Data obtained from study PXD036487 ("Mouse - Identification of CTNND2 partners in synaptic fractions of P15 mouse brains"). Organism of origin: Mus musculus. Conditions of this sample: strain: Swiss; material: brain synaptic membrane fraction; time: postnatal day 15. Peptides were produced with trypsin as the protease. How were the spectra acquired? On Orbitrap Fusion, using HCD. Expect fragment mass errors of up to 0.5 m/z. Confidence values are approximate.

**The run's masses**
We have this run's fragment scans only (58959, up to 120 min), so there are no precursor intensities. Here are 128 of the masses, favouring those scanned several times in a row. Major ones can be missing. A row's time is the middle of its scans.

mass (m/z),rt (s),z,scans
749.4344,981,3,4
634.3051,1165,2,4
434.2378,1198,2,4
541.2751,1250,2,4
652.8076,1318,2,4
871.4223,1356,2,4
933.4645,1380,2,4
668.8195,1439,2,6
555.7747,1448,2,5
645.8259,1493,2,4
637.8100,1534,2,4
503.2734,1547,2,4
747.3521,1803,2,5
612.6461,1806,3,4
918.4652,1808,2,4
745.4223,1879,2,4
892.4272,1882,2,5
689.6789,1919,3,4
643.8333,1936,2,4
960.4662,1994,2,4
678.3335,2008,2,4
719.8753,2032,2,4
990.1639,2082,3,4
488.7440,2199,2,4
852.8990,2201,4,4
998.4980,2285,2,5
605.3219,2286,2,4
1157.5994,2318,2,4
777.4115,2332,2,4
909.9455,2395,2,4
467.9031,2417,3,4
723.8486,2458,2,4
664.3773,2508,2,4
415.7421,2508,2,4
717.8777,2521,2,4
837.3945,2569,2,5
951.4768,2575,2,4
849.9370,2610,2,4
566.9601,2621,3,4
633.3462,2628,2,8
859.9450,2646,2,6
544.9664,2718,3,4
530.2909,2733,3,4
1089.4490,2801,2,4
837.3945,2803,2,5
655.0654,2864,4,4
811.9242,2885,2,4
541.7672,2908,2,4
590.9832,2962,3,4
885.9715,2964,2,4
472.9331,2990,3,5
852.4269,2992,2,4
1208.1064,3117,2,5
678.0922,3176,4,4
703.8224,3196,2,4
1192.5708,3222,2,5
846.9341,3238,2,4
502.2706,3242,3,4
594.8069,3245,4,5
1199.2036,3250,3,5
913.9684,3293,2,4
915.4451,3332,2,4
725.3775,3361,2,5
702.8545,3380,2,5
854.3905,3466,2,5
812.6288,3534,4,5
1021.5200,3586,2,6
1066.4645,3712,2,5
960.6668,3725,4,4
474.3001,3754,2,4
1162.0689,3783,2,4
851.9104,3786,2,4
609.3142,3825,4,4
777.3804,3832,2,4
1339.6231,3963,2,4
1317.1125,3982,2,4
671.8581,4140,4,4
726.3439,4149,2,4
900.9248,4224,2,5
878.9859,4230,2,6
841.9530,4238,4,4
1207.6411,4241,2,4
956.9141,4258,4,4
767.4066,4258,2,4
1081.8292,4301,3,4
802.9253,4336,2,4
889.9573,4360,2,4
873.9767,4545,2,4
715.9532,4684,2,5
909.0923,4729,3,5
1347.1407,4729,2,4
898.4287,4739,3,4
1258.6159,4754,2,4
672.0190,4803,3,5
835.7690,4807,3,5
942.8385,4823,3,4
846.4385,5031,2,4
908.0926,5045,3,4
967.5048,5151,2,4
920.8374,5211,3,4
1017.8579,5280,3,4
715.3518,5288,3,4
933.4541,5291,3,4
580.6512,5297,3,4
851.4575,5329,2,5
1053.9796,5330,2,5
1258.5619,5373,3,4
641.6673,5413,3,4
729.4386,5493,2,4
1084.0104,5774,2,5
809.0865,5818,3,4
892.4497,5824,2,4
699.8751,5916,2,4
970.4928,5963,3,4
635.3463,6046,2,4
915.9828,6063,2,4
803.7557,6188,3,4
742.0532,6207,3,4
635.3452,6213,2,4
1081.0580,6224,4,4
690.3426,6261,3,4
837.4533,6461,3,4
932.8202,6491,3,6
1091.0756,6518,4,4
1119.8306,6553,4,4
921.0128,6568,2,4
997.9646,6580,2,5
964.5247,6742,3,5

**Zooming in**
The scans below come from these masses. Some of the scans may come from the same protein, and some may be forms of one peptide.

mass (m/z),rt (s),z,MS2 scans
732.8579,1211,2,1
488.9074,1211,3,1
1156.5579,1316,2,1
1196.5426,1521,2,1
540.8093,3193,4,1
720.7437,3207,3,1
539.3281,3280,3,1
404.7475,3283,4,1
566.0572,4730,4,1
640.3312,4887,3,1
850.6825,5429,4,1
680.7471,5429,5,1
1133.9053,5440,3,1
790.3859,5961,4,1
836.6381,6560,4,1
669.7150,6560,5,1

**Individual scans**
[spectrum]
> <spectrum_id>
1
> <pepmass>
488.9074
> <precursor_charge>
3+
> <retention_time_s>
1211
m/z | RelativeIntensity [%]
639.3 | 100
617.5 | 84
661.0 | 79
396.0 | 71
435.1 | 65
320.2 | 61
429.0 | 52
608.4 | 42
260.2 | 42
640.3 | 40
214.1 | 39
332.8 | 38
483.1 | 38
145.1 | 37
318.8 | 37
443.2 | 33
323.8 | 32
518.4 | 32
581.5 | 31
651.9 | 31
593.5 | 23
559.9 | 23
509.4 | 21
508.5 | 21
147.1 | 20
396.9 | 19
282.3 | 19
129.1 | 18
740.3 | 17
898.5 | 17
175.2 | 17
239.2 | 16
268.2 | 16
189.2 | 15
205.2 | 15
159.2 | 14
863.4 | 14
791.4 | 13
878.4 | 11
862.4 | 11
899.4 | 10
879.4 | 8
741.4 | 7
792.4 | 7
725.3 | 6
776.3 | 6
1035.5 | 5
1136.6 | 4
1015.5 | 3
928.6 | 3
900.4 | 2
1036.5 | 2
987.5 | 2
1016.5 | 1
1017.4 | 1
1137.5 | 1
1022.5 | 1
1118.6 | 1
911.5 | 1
Proposed sequence: GSSPTHSATPVHTSV
Assignment confidence: very strong
Ion assignments: 145.1 -> b2, 205.2 -> y2, 318.8 -> b7-H2O++, 320.2 -> y6++, 443.2 -> y4, 483.1 -> p-H2O+++, 509.4 -> y10-H2O++, 518.4 -> y10++, 559.9 -> y11-H2O++, 617.5 -> y12++, 639.3 -> y6, 640.3 -> y6 M+1, 661.0 -> y13++, 725.3 -> b8, 740.3 -> y7, 741.4 -> y7 M+1, 898.5 -> y9, 899.4 -> y9 M+1, 1022.5 -> b11, 1035.5 -> y10, 1036.5 -> y10 M+1, 1136.6 -> y11, 1137.5 -> y11 M+1

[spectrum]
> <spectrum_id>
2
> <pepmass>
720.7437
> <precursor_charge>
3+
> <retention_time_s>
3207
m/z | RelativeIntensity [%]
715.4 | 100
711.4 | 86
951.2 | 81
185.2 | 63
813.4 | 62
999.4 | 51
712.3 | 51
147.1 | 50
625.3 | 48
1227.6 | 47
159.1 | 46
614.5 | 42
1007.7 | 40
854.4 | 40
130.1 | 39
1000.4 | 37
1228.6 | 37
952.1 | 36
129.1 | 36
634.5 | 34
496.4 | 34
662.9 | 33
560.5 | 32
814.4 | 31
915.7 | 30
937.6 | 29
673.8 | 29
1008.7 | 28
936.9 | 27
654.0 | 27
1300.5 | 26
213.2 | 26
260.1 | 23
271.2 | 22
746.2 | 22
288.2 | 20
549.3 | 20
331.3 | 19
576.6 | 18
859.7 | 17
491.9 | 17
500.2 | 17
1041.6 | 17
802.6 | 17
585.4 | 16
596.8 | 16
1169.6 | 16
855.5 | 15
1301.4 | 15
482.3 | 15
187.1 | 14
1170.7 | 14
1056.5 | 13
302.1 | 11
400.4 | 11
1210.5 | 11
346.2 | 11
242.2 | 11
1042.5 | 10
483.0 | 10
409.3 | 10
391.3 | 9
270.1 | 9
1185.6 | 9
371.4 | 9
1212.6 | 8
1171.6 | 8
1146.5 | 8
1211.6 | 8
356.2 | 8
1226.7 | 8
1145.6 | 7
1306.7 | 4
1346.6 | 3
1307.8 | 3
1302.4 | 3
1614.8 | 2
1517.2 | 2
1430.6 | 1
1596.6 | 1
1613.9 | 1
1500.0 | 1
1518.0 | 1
Proposed sequence: MRPQMPIHQNLKELLAIK
Assignment confidence: very strong
Ion assignments: 129.1 -> y1-H2O, 147.1 -> y1, 242.2 -> y2-H2O, 260.1 -> y2, 270.1 -> b2-H2O, 271.2 -> b2-NH3, 288.2 -> b2, 331.3 -> y3, 371.4 -> b6++, 496.4 -> b8++, 560.5 -> b9++, 576.6 -> y10-H2O++, 585.4 -> y10++, 625.3 -> y16+++, 634.5 -> b16+++, 654.0 -> y11++, 673.8 -> b11++, 802.6 -> b13++, 854.4 -> b7, 855.5 -> b7 M+1, 915.7 -> b15++, 936.9 -> y16++, 951.2 -> b16++, 1007.7 -> b17++, 1041.6 -> y9, 1042.5 -> y9 M+1, 1169.6 -> y10, 1170.7 -> y10 M+1, 1306.7 -> y11, 1307.8 -> y11 M+1, 1346.6 -> b11

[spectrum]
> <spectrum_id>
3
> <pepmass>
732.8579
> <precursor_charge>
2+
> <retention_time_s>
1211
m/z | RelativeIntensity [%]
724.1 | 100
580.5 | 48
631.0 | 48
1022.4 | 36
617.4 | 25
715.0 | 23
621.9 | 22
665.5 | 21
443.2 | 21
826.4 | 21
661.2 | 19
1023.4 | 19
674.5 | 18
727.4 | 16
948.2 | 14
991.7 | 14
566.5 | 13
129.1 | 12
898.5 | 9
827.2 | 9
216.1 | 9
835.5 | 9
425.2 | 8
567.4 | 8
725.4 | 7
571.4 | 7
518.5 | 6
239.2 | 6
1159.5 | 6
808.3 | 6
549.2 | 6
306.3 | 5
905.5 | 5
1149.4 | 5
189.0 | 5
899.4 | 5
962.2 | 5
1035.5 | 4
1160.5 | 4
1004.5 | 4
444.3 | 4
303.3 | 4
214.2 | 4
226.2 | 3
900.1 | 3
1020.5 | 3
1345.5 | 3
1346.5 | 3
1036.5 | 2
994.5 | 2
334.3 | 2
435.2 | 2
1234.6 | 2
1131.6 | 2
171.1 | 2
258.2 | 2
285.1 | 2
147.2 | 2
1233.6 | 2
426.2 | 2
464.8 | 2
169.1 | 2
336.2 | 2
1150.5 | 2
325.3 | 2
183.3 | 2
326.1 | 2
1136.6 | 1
Same neutral mass as scan 1, at another charge and at about the same time. Shared peaks include scan 1's b8, b11, y4, y9, y10, y10++, y12++ and y13++.
Proposed sequence: GSSPTHSATPVHTSV
Assignment confidence: very strong
Ion assignments: 214.2 -> b3-H2O, 306.3 -> y3, 425.2 -> y4-H2O, 426.2 -> y4-H2O M+1, 443.2 -> y4, 444.3 -> y4 M+1, 518.5 -> y10++, 549.2 -> b6-H2O, 580.5 -> b12++, 617.4 -> y12++, 621.9 -> b13-H2O++, 631.0 -> b13++, 661.2 -> y13++, 665.5 -> b14-H2O++, 674.5 -> b14++, 724.1 -> p-H2O++, 725.4 -> b8, 808.3 -> b9-H2O, 826.4 -> b9, 827.2 -> b9 M+1, 898.5 -> y9, 899.4 -> y9 M+1, 905.5 -> b10-H2O, 994.5 -> a11, 1004.5 -> b11-H2O, 1022.4 -> b11, 1023.4 -> b11 M+1, 1035.5 -> y10, 1036.5 -> y10 M+1, 1131.6 -> a12, 1159.5 -> b12, 1160.5 -> b12 M+1

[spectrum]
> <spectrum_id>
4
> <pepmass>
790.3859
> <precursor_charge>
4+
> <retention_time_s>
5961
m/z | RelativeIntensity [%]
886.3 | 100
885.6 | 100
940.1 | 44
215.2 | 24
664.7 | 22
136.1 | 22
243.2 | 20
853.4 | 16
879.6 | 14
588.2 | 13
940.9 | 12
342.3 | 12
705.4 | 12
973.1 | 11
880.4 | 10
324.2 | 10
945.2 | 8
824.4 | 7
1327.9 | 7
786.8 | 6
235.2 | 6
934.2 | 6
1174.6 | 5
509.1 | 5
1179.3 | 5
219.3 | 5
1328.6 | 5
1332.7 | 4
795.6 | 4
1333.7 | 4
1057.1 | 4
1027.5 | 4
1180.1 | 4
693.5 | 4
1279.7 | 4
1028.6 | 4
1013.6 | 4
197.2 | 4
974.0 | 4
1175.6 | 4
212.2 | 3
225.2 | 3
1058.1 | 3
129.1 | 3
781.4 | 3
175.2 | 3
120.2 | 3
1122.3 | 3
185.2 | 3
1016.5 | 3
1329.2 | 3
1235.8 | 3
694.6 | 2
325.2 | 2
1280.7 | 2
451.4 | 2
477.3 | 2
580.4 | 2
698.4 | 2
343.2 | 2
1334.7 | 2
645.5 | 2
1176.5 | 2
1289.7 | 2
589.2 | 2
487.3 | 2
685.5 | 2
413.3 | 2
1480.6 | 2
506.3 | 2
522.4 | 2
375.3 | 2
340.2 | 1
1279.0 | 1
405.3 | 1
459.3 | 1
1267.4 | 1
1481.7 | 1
Proposed sequence: EIVYPSIDESHWLSNVDGTHWLEYIR
Assignment confidence: very strong
Ion assignments: 136.1 -> imm Y, 175.2 -> y1, 215.2 -> a2, 225.2 -> b2-H2O, 243.2 -> b2, 324.2 -> b3-H2O, 342.3 -> b3, 451.4 -> y3, 477.3 -> a4, 509.1 -> y7++, 580.4 -> y4, 588.2 -> y9++, 693.5 -> y5, 694.6 -> y5 M+1, 705.4 -> y17+++, 795.6 -> y13++, 824.4 -> y20+++, 853.4 -> y21+++, 879.6 -> y6, 880.4 -> y6 M+1, 885.6 -> y22+++, 886.3 -> b15++, 940.1 -> y23+++, 945.2 -> y15++, 973.1 -> y24+++, 1013.6 -> y16++, 1016.5 -> y7, 1057.1 -> y17++, 1174.6 -> y9, 1175.6 -> y9 M+1, 1179.3 -> y19++, 1235.8 -> y20++, 1327.9 -> y22++

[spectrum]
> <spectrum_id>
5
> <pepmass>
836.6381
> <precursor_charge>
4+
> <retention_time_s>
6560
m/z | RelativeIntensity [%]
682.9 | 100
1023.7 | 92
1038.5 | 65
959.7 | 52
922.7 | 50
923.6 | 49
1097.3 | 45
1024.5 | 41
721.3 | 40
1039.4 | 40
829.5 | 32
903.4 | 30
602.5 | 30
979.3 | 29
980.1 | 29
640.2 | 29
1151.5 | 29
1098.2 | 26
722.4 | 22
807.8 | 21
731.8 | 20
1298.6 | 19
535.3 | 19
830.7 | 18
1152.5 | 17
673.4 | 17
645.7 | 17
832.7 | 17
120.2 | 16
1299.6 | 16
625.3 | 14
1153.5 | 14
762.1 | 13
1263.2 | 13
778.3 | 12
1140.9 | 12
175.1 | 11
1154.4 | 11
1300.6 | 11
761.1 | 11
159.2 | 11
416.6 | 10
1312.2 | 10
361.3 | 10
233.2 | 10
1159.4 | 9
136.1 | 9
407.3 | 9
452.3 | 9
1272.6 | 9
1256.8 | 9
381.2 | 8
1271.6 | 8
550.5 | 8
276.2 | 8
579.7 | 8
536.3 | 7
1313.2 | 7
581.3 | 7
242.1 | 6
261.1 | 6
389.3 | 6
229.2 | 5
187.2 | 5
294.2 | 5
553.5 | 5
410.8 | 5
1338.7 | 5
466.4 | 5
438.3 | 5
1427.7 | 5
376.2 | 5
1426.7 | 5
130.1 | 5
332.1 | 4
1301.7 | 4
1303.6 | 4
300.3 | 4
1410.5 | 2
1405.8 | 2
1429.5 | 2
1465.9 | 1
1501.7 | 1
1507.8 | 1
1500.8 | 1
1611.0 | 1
Proposed sequence: VGHGDDNHADADRSPIFLQFIDCVWQMTR
Assignment confidence: very strong
Ion assignments: 120.2 -> imm F, 159.2 -> imm W, 175.1 -> y1, 294.2 -> b3, 361.3 -> y5++, 389.3 -> y3-H2O, 407.3 -> y3, 410.8 -> y6++, 416.6 -> b8++, 452.3 -> b9++, 466.4 -> b5, 535.3 -> y4, 536.3 -> y4 M+1, 581.3 -> b6, 602.5 -> b17+++, 640.2 -> b18+++, 682.9 -> b19+++, 721.3 -> y5, 722.4 -> y5 M+1, 731.8 -> b20+++, 807.8 -> b22+++, 829.5 -> b16++, 903.4 -> b9, 959.7 -> b18++, 1023.7 -> b19++, 1038.5 -> y8, 1039.4 -> y8 M+1, 1097.3 -> b20++, 1151.5 -> y9, 1152.5 -> y9 M+1, 1256.8 -> y21++, 1298.6 -> y10, 1299.6 -> y10 M+1, 1312.2 -> b24++, 1426.7 -> y11, 1427.7 -> y11 M+1

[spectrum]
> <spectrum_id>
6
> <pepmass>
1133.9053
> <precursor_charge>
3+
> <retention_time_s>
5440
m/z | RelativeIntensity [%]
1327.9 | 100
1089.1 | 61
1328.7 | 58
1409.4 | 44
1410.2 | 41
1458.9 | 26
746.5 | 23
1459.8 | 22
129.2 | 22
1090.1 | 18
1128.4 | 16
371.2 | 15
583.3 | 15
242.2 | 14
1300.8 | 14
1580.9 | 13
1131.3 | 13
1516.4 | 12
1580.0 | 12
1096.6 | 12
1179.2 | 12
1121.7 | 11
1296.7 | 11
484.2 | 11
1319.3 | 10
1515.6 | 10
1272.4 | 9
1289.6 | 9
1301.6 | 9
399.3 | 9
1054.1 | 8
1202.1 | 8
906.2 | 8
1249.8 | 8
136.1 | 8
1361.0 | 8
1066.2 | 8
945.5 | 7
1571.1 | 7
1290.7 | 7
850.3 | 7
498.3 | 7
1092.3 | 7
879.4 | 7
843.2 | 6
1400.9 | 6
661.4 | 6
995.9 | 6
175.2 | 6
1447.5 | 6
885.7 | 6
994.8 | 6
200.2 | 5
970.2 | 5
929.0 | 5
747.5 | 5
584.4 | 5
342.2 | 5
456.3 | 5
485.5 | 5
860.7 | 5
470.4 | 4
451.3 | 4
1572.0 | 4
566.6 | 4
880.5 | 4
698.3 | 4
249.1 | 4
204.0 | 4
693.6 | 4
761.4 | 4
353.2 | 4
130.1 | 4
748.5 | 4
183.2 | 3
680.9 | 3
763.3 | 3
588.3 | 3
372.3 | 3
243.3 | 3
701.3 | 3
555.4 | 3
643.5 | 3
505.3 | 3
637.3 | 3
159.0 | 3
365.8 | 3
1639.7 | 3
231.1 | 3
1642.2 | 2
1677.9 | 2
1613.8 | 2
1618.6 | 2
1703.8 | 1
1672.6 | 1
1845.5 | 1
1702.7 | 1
Against scan 4, this peptide measures about 241.18 Da heavier. Shared peaks include scan 4's y1, y3, y6, y15++, y19++ and y22++. Shifted by that mass: that scan's b2 to 484.2 (b4 here), b3 to 583.3 (b5 here).
Proposed sequence: LKEIVYPSIDESHWLSNVDGTHWLEYIR
Assignment confidence: very strong
Ion assignments: 136.1 -> imm Y, 159.0 -> imm W, 175.2 -> y1, 242.2 -> b2, 353.2 -> b3-H2O, 371.2 -> b3, 372.3 -> b3 M+1, 451.3 -> y3, 456.3 -> a4, 484.2 -> b4, 555.4 -> a5, 583.3 -> b5, 584.4 -> b5 M+1, 746.5 -> b6, 747.5 -> b6 M+1, 879.4 -> y6, 880.5 -> y6 M+1, 906.2 -> b15++, 945.5 -> y15++, 1096.6 -> y27+++, 1121.7 -> y18++, 1179.2 -> y19++, 1289.6 -> y10, 1290.7 -> y10 M+1, 1327.9 -> y22++, 1409.4 -> y23++, 1458.9 -> y24++, 1515.6 -> y25++, 1580.0 -> y26++, 1702.7 -> y14, 1703.8 -> y14 M+1

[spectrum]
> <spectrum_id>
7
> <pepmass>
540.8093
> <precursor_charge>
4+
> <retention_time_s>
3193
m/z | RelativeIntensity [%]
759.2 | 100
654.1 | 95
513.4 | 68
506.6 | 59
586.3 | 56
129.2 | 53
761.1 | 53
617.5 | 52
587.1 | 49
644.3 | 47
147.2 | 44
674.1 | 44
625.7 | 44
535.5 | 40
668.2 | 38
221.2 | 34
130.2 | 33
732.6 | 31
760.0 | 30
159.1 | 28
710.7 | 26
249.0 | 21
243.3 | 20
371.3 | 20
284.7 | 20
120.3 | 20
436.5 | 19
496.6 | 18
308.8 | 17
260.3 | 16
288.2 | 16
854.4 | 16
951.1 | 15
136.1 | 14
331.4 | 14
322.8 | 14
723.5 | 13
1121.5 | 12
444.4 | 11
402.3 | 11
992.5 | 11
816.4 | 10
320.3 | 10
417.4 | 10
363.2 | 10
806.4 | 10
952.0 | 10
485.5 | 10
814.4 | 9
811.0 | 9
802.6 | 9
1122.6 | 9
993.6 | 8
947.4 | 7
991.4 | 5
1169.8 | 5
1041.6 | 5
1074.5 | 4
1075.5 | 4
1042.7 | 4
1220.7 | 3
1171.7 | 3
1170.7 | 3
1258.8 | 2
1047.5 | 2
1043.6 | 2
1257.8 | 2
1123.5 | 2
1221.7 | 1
The same neutral mass as scan 2, in a different charge state and at about the same time. Shared peaks include scan 2's b13++, b16++, y1, y2, y3, y9, y10 and y11++.
Proposed sequence: MRPQMPIHQNLKELLAIK
Assignment confidence: very strong
Ion assignments: 129.2 -> y1-H2O, 147.2 -> y1, 243.3 -> y2-NH3, 260.3 -> y2, 288.2 -> b2, 322.8 -> b5++, 331.4 -> y3, 371.3 -> b6++, 436.5 -> y11+++, 444.4 -> y4, 496.6 -> b8++, 506.6 -> y13+++, 513.4 -> b4, 535.5 -> b13+++, 617.5 -> b10++, 644.3 -> b5, 654.1 -> y11++, 674.1 -> b11++, 710.7 -> y12++, 723.5 -> b6-H2O, 759.2 -> y13++, 802.6 -> b13++, 814.4 -> y7, 854.4 -> b7, 951.1 -> b16++, 991.4 -> b8, 1041.6 -> y9, 1042.7 -> y9 M+1, 1169.8 -> y10, 1170.7 -> y10 M+1

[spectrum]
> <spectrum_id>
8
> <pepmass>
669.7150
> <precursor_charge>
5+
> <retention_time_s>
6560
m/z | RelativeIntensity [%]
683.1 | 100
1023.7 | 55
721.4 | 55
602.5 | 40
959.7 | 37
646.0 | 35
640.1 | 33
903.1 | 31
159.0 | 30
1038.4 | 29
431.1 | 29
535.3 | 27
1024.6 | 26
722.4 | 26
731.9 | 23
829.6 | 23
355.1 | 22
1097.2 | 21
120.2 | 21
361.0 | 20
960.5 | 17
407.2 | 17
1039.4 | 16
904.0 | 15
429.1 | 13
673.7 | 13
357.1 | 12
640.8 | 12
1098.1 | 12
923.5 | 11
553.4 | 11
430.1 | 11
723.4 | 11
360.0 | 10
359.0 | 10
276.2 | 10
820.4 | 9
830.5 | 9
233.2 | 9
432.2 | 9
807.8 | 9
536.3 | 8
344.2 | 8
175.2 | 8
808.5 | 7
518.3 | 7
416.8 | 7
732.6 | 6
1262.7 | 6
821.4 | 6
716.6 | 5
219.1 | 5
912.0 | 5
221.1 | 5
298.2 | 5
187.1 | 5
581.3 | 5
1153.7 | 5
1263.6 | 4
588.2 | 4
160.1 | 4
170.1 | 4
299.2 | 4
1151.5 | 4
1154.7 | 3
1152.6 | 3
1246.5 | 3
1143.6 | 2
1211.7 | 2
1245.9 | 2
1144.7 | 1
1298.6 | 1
Proposed sequence: VGHGDDNHADADRSPIFLQFIDCVWQMTR at M+1
Assignment confidence: very strong
Ion assignments: 120.2 -> imm F, 159.0 -> imm W, 175.2 -> y1, 276.2 -> y2, 407.2 -> y3, 416.8 -> b8++, 518.3 -> y4-NH3, 535.3 -> y4, 536.3 -> y4 M+1, 581.3 -> b6, 602.5 -> b17+++ or b12++, 640.1 -> b18+++, 683.1 -> b19+++, 721.4 -> y5, 722.4 -> y5 M+1, 731.9 -> b20+++, 807.8 -> b22+++, 820.4 -> y6, 821.4 -> y6 M+1, 829.6 -> b16++, 903.1 -> b17++, 923.5 -> y7, 959.7 -> b18++, 1023.7 -> b19++, 1038.4 -> y8, 1039.4 -> y8 M+1, 1097.2 -> b20++, 1151.5 -> y9, 1152.6 -> y9 M+1, 1153.7 -> b21++, 1262.7 -> b23++, 1298.6 -> y10

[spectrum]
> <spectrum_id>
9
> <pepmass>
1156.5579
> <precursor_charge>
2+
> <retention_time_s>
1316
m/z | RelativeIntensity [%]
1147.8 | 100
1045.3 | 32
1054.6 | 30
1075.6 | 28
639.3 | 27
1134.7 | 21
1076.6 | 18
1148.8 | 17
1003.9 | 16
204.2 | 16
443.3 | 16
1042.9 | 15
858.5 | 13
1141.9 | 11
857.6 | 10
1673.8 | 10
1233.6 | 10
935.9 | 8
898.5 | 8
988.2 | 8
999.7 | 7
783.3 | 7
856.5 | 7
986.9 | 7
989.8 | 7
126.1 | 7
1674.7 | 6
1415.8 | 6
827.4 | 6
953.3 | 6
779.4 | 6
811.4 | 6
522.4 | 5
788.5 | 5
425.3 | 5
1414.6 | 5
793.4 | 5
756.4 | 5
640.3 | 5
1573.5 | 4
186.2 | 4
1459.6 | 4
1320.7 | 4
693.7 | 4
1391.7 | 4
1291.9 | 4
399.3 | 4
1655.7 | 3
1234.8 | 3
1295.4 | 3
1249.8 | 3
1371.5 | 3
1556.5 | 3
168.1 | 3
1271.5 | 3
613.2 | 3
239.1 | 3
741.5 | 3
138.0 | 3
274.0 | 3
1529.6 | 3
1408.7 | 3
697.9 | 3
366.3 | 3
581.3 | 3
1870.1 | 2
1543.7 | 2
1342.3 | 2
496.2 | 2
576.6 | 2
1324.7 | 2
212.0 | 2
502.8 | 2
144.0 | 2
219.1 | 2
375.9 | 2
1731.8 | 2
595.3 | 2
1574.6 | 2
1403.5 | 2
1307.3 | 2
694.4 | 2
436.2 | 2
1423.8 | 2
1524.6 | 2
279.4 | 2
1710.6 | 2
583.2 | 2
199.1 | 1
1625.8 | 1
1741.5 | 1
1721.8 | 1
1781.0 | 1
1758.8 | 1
Compared with scan 3, the neutral mass is about 847.40 Da heavier. The peaks in common include scan 3's y4 and y9. Shifted by that mass, divided by the ion's charge: that scan's b9 to 1673.8 (b17 here), b12++ to 1003.9 (b20++ here), b13++ to 1054.6 (b21++ here).
Proposed sequence: TISSSSERGSSPTHSATPVHTSV
Assignment confidence: strong
Ion assignments: 425.3 -> y4-H2O, 443.3 -> y4, 639.3 -> y6, 640.3 -> y6 M+1, 793.4 -> y8-H2O, 811.4 -> y8, 898.5 -> y9, 935.9 -> b19++, 1003.9 -> b20++, 1054.6 -> b21++, 1147.8 -> p-H2O++, 1233.6 -> y12, 1234.8 -> y12 M+1, 1320.7 -> y13, 1414.6 -> b14, 1655.7 -> b17-H2O, 1673.8 -> b17, 1674.7 -> b17 M+1, 1731.8 -> y17-H2O

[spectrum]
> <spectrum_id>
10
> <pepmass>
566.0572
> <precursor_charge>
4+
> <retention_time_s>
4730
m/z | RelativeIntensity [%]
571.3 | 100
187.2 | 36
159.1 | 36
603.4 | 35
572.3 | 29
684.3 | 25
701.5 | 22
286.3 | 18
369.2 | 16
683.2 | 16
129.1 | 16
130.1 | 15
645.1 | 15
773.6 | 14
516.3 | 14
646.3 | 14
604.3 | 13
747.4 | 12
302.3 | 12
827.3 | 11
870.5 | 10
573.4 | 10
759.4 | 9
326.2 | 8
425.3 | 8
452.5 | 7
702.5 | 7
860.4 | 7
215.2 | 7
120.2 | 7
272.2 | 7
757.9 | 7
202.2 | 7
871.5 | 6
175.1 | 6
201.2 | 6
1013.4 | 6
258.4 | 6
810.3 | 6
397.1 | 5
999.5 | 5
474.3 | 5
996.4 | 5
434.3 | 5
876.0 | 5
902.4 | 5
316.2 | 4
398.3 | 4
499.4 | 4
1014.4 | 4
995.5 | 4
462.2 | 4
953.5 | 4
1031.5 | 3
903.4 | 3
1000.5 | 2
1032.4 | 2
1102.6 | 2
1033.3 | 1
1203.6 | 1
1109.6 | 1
Proposed sequence: TIKGFEALIEKEWISFGHR
Assignment confidence: very strong
Ion assignments: 120.2 -> imm F, 159.1 -> imm W, 175.1 -> y1, 187.2 -> a2, 215.2 -> b2, 302.3 -> y5++, 326.2 -> b3-NH3, 369.2 -> y3, 499.4 -> y4-NH3, 516.3 -> y4, 571.3 -> y9-H2O++, 603.4 -> y5, 604.3 -> y5 M+1, 645.1 -> y10++, 683.2 -> y17+++, 701.5 -> y11++, 747.4 -> b7, 757.9 -> y12++, 773.6 -> b13++, 860.4 -> b8, 902.4 -> y7, 903.4 -> y7 M+1, 1013.4 -> y8-H2O, 1031.5 -> y8, 1032.4 -> y8 M+1, 1102.6 -> b10

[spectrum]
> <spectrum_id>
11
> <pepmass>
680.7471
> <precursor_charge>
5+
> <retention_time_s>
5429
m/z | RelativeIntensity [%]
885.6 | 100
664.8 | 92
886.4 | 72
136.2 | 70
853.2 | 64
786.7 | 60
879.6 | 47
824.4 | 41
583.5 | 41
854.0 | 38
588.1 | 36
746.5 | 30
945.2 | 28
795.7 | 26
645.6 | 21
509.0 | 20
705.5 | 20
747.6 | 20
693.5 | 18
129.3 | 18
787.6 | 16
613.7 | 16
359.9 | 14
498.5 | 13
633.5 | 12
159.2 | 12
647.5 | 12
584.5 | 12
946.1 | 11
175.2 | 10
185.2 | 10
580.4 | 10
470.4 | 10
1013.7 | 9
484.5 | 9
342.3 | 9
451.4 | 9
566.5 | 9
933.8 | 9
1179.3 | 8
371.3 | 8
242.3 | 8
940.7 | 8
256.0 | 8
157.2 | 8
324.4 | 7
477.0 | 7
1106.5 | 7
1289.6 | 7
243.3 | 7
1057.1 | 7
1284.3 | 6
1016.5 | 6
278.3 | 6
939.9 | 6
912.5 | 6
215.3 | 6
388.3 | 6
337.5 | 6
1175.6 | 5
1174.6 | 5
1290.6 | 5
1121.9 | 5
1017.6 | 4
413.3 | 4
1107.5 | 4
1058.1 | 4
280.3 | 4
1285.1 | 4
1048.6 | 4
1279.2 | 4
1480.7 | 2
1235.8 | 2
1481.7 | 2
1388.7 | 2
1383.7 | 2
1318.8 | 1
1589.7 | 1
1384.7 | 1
Same neutral mass as scan 6, at another charge and at about the same time. Shared peaks include scan 6's b6, y1, y3, y6, y10, y15++, y18++ and y19++.
Proposed sequence: LKEIVYPSIDESHWLSNVDGTHWLEYIR
Assignment confidence: very strong
Ion assignments: 136.2 -> imm Y, 157.2 -> y1-H2O, 159.2 -> imm W, 175.2 -> y1, 242.3 -> b2, 371.3 -> b3, 451.4 -> y3, 484.5 -> b4, 509.0 -> y7++, 566.5 -> b5-NH3, 580.4 -> y4, 583.5 -> b5, 584.5 -> b5 M+1, 588.1 -> y9++, 633.5 -> b16+++, 645.6 -> y10++, 693.5 -> y5, 705.5 -> y17+++, 746.5 -> b6, 786.7 -> y19+++, 795.7 -> y13++ or b21+++, 824.4 -> y20+++, 853.2 -> y21+++, 879.6 -> y6, 885.6 -> y22+++, 912.5 -> b8-H2O, 940.7 -> b16-H2O++, 945.2 -> y15++, 1013.7 -> y16++, 1016.5 -> y7, 1017.6 -> y7 M+1, 1057.1 -> y17++, 1121.9 -> y18++, 1174.6 -> y9, 1179.3 -> y19++, 1235.8 -> y20++, 1279.2 -> y21++, 1289.6 -> y10, 1290.6 -> y10 M+1, 1388.7 -> y11, 1589.7 -> y13

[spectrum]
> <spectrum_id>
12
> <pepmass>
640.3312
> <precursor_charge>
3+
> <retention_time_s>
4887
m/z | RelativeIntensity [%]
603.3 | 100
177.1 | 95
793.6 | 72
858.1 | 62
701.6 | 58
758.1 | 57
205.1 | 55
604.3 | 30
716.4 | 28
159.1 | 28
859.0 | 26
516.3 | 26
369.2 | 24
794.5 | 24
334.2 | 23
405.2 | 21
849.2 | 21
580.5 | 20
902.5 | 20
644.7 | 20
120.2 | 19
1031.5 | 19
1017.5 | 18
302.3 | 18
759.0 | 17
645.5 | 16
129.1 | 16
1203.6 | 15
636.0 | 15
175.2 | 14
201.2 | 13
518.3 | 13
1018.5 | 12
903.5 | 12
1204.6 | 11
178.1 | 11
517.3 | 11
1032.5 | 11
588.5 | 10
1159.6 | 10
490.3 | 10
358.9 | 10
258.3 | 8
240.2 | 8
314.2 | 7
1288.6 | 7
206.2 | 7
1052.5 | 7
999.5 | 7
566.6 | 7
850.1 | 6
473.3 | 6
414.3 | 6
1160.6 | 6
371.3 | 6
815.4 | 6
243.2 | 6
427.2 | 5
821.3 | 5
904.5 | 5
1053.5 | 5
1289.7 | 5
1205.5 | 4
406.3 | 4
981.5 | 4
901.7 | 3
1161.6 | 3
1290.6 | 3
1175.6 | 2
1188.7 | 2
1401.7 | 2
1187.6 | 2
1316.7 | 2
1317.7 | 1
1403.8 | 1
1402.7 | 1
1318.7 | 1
Relative to scan 10, the neutral mass is about 342.23 Da lighter. Recurring here: scan 10's y4, y5, y5++, y7, y8, y10++, y11++ and y12++. Shifted by that mass: that scan's b7 to 405.2 (b4 here), b8 to 518.3 (b5 here).
Proposed sequence: GFEALIEKEWISFGHR
Assignment confidence: very strong
Ion assignments: 120.2 -> imm F, 159.1 -> imm W, 175.2 -> y1, 177.1 -> a2, 205.1 -> b2, 302.3 -> y5++, 334.2 -> b3, 358.9 -> y6++, 369.2 -> y3, 405.2 -> b4, 406.3 -> b4 M+1, 490.3 -> a5, 516.3 -> y4, 517.3 -> y4 M+1, 518.3 -> b5, 580.5 -> y9++, 603.3 -> y5, 604.3 -> y5 M+1, 636.0 -> y10-H2O++, 644.7 -> y10++, 701.6 -> y11++, 716.4 -> y6, 758.1 -> y12++, 793.6 -> y13++, 849.2 -> y14-H2O++, 858.1 -> y14++, 902.5 -> y7, 903.5 -> y7 M+1, 999.5 -> b9-H2O, 1017.5 -> b9, 1018.5 -> b9 M+1, 1031.5 -> y8, 1032.5 -> y8 M+1, 1159.6 -> y9, 1160.6 -> y9 M+1, 1203.6 -> b10, 1204.6 -> b10 M+1, 1288.6 -> y10, 1289.7 -> y10 M+1, 1316.7 -> b11, 1317.7 -> b11 M+1, 1401.7 -> y11, 1402.7 -> y11 M+1, 1403.8 -> b12

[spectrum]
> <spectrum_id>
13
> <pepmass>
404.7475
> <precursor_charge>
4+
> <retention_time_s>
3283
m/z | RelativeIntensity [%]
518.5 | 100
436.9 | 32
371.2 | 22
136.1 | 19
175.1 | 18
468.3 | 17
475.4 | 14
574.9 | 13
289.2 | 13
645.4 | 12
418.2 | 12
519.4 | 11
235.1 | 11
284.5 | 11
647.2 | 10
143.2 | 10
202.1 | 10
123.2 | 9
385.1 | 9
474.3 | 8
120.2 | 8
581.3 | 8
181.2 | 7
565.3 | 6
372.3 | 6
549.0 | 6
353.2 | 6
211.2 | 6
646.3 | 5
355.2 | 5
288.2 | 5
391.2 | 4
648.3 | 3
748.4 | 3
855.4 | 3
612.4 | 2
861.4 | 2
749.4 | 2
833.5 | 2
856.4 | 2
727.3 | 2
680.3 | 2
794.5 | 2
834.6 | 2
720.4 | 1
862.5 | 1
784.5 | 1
Proposed sequence: KELPLYARPIFLR
Assignment confidence: very strong
Ion assignments: 136.1 -> imm Y, 175.1 -> y1, 235.1 -> b4++, 288.2 -> y2, 353.2 -> b3-H2O, 371.2 -> b3, 372.3 -> b3 M+1, 418.2 -> y3-NH3, 436.9 -> y7++, 468.3 -> b4, 518.5 -> y8++, 574.9 -> y9++, 581.3 -> b5, 645.4 -> y5, 646.3 -> y5 M+1

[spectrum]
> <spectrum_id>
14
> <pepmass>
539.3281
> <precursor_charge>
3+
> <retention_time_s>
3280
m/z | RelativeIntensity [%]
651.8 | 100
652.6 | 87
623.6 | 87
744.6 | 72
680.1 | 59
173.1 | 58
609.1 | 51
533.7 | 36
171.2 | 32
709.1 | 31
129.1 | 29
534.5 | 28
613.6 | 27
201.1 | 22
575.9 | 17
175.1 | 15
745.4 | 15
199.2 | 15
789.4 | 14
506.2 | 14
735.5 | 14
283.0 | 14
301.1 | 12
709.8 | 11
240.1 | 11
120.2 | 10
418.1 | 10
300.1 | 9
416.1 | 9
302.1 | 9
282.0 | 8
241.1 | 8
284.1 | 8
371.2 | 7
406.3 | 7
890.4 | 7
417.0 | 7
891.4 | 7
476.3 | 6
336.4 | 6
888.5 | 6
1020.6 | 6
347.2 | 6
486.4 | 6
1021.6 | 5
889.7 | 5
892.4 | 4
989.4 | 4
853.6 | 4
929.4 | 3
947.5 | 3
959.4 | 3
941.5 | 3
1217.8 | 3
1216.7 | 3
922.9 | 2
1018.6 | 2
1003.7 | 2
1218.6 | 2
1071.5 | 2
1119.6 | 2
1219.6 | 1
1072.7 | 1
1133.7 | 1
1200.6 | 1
Proposed sequence: KELPLYARPIFLR
Assignment confidence: strong
Ion assignments: 120.2 -> imm F, 175.1 -> y1, 240.1 -> b2-H2O, 371.2 -> b3, 416.1 -> y10+++, 486.4 -> b8++, 533.7 -> p-H2O+++, 623.6 -> y10++, 680.1 -> y11++, 735.5 -> y12-H2O++, 744.6 -> y12++, 1018.6 -> y8-NH3

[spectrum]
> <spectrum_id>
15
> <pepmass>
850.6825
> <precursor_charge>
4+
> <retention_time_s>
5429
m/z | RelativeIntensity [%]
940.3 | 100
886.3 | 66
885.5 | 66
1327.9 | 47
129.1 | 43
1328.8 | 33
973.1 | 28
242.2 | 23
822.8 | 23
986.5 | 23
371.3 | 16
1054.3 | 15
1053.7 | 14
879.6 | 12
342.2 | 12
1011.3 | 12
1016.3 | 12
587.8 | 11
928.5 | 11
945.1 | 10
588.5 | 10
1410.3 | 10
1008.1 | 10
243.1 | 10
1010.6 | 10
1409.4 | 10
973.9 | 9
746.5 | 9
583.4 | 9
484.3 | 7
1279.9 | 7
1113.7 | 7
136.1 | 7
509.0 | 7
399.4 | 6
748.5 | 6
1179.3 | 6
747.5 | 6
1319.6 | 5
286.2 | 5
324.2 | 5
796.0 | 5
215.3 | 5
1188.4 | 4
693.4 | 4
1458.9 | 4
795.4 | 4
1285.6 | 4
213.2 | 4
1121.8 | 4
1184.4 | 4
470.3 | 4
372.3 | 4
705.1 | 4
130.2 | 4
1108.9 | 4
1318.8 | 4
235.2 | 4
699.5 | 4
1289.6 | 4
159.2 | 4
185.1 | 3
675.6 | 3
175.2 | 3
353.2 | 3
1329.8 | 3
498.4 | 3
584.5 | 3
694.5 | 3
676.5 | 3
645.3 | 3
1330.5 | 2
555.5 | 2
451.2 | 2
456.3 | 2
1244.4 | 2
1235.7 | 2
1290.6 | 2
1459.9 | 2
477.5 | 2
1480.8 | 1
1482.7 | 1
The same neutral mass as scan 11, in a different charge state and at about the same time. The peaks in common include that scan's y7++, y9++, y10, y15++, y18++, y19++, y20++ and y22+++.
Proposed sequence: LKEIVYPSIDESHWLSNVDGTHWLEYIR
Assignment confidence: very strong
Ion assignments: 136.1 -> imm Y, 159.2 -> imm W, 175.2 -> y1, 242.2 -> b2, 353.2 -> b3-H2O, 371.3 -> b3, 372.3 -> b3 M+1, 451.2 -> y3, 484.3 -> b4, 509.0 -> y7++, 583.4 -> b5, 584.5 -> b5 M+1, 587.8 -> y9++, 693.4 -> y5, 746.5 -> b6, 747.5 -> b6 M+1, 879.6 -> y6, 885.5 -> y22+++, 945.1 -> y15++, 973.1 -> y24+++, 1010.6 -> y25+++, 1016.3 -> y7, 1053.7 -> y26+++, 1113.7 -> b19++, 1121.8 -> y18++, 1179.3 -> y19++, 1235.7 -> y20++, 1289.6 -> y10, 1290.6 -> y10 M+1, 1327.9 -> y22++, 1409.4 -> y23++, 1458.9 -> y24++

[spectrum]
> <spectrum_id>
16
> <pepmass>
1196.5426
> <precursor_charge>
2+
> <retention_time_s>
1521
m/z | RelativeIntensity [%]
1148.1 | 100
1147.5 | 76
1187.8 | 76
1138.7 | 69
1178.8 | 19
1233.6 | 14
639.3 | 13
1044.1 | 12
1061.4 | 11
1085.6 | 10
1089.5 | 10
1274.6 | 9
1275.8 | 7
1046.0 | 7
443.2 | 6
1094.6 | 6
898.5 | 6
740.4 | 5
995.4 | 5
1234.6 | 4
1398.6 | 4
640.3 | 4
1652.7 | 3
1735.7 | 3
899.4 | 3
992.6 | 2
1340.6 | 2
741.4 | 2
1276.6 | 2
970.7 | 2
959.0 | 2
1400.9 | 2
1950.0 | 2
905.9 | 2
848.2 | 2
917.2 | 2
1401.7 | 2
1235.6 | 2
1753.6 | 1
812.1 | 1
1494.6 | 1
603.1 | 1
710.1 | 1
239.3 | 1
Compared with scan 9, this peptide measures about 79.97 Da heavier. Recurring here: scan 9's y4, y6, y9 and y12. Moved by the same mass, divided by the ion's charge: scan 9's b14 to 1494.6, b20++ to 1044.1, b21++ to 1094.6.
Proposed sequence: TISSSSERGSS[+79.9663]PTHSATPVHTSV
Assignment confidence: strong
Ion assignments: 443.2 -> y4, 639.3 -> y6, 640.3 -> y6 M+1, 740.4 -> y7, 741.4 -> y7 M+1, 898.5 -> y9, 899.4 -> y9 M+1, 992.6 -> b10, 1044.1 -> b20++, 1061.4 -> b11-H3PO4, 1085.6 -> b21-H2O++, 1089.5 -> y21++ or b22-H3PO4++, 1094.6 -> b21++, 1147.5 -> p-H3PO4++, 1187.8 -> p-H2O++, 1233.6 -> y12, 1234.6 -> y12 M+1, 1340.6 -> b13-NH3, 1494.6 -> b14, 1652.7 -> b16, 1735.7 -> b17-H2O

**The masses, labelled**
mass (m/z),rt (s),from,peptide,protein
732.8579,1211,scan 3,GSSPTHSATPVHTSV,Mtmr1
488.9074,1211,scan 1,GSSPTHSATPVHTSV,Mtmr1
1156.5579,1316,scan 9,TISSSSERGSSPTHSATPVHTSV,Mtmr1
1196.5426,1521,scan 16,TISSSSERGSS[+79.9663]PTHSATPVHTSV,Mtmr1
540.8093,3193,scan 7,MRPQMPIHQNLKELLAIK,Mtmr1
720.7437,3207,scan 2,MRPQMPIHQNLKELLAIK,Mtmr1
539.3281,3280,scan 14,KELPLYARPIFLR,Slc27a4
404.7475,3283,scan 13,KELPLYARPIFLR,Slc27a4
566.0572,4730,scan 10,TIKGFEALIEKEWISFGHR,Mtmr1
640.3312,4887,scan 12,GFEALIEKEWISFGHR,Mtmr1
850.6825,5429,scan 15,LKEIVYPSIDESHWLSNVDGTHWLEYIR,Mtmr1
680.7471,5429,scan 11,LKEIVYPSIDESHWLSNVDGTHWLEYIR,Mtmr1
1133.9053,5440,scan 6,LKEIVYPSIDESHWLSNVDGTHWLEYIR,Mtmr1
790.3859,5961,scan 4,EIVYPSIDESHWLSNVDGTHWLEYIR,Mtmr1
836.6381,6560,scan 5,VGHGDDNHADADRSPIFLQFIDCVWQMTR,Mtmr1
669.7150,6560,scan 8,VGHGDDNHADADRSPIFLQFIDCVWQMTR at M+1,Mtmr1

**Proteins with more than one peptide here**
- Scans 1, 2, 3, 4, 5, 6, 7, 8, 9, 10, 11, 12, 15 and 16: 8 peptides of Phosphatidylinositol-3-phosphate phosphatase MTMR1 (Mtmr1, Q9Z2C4). These scans cover residues 391-418, 466-484, 489-517, 612-629 and 647-669 of its 669 residues.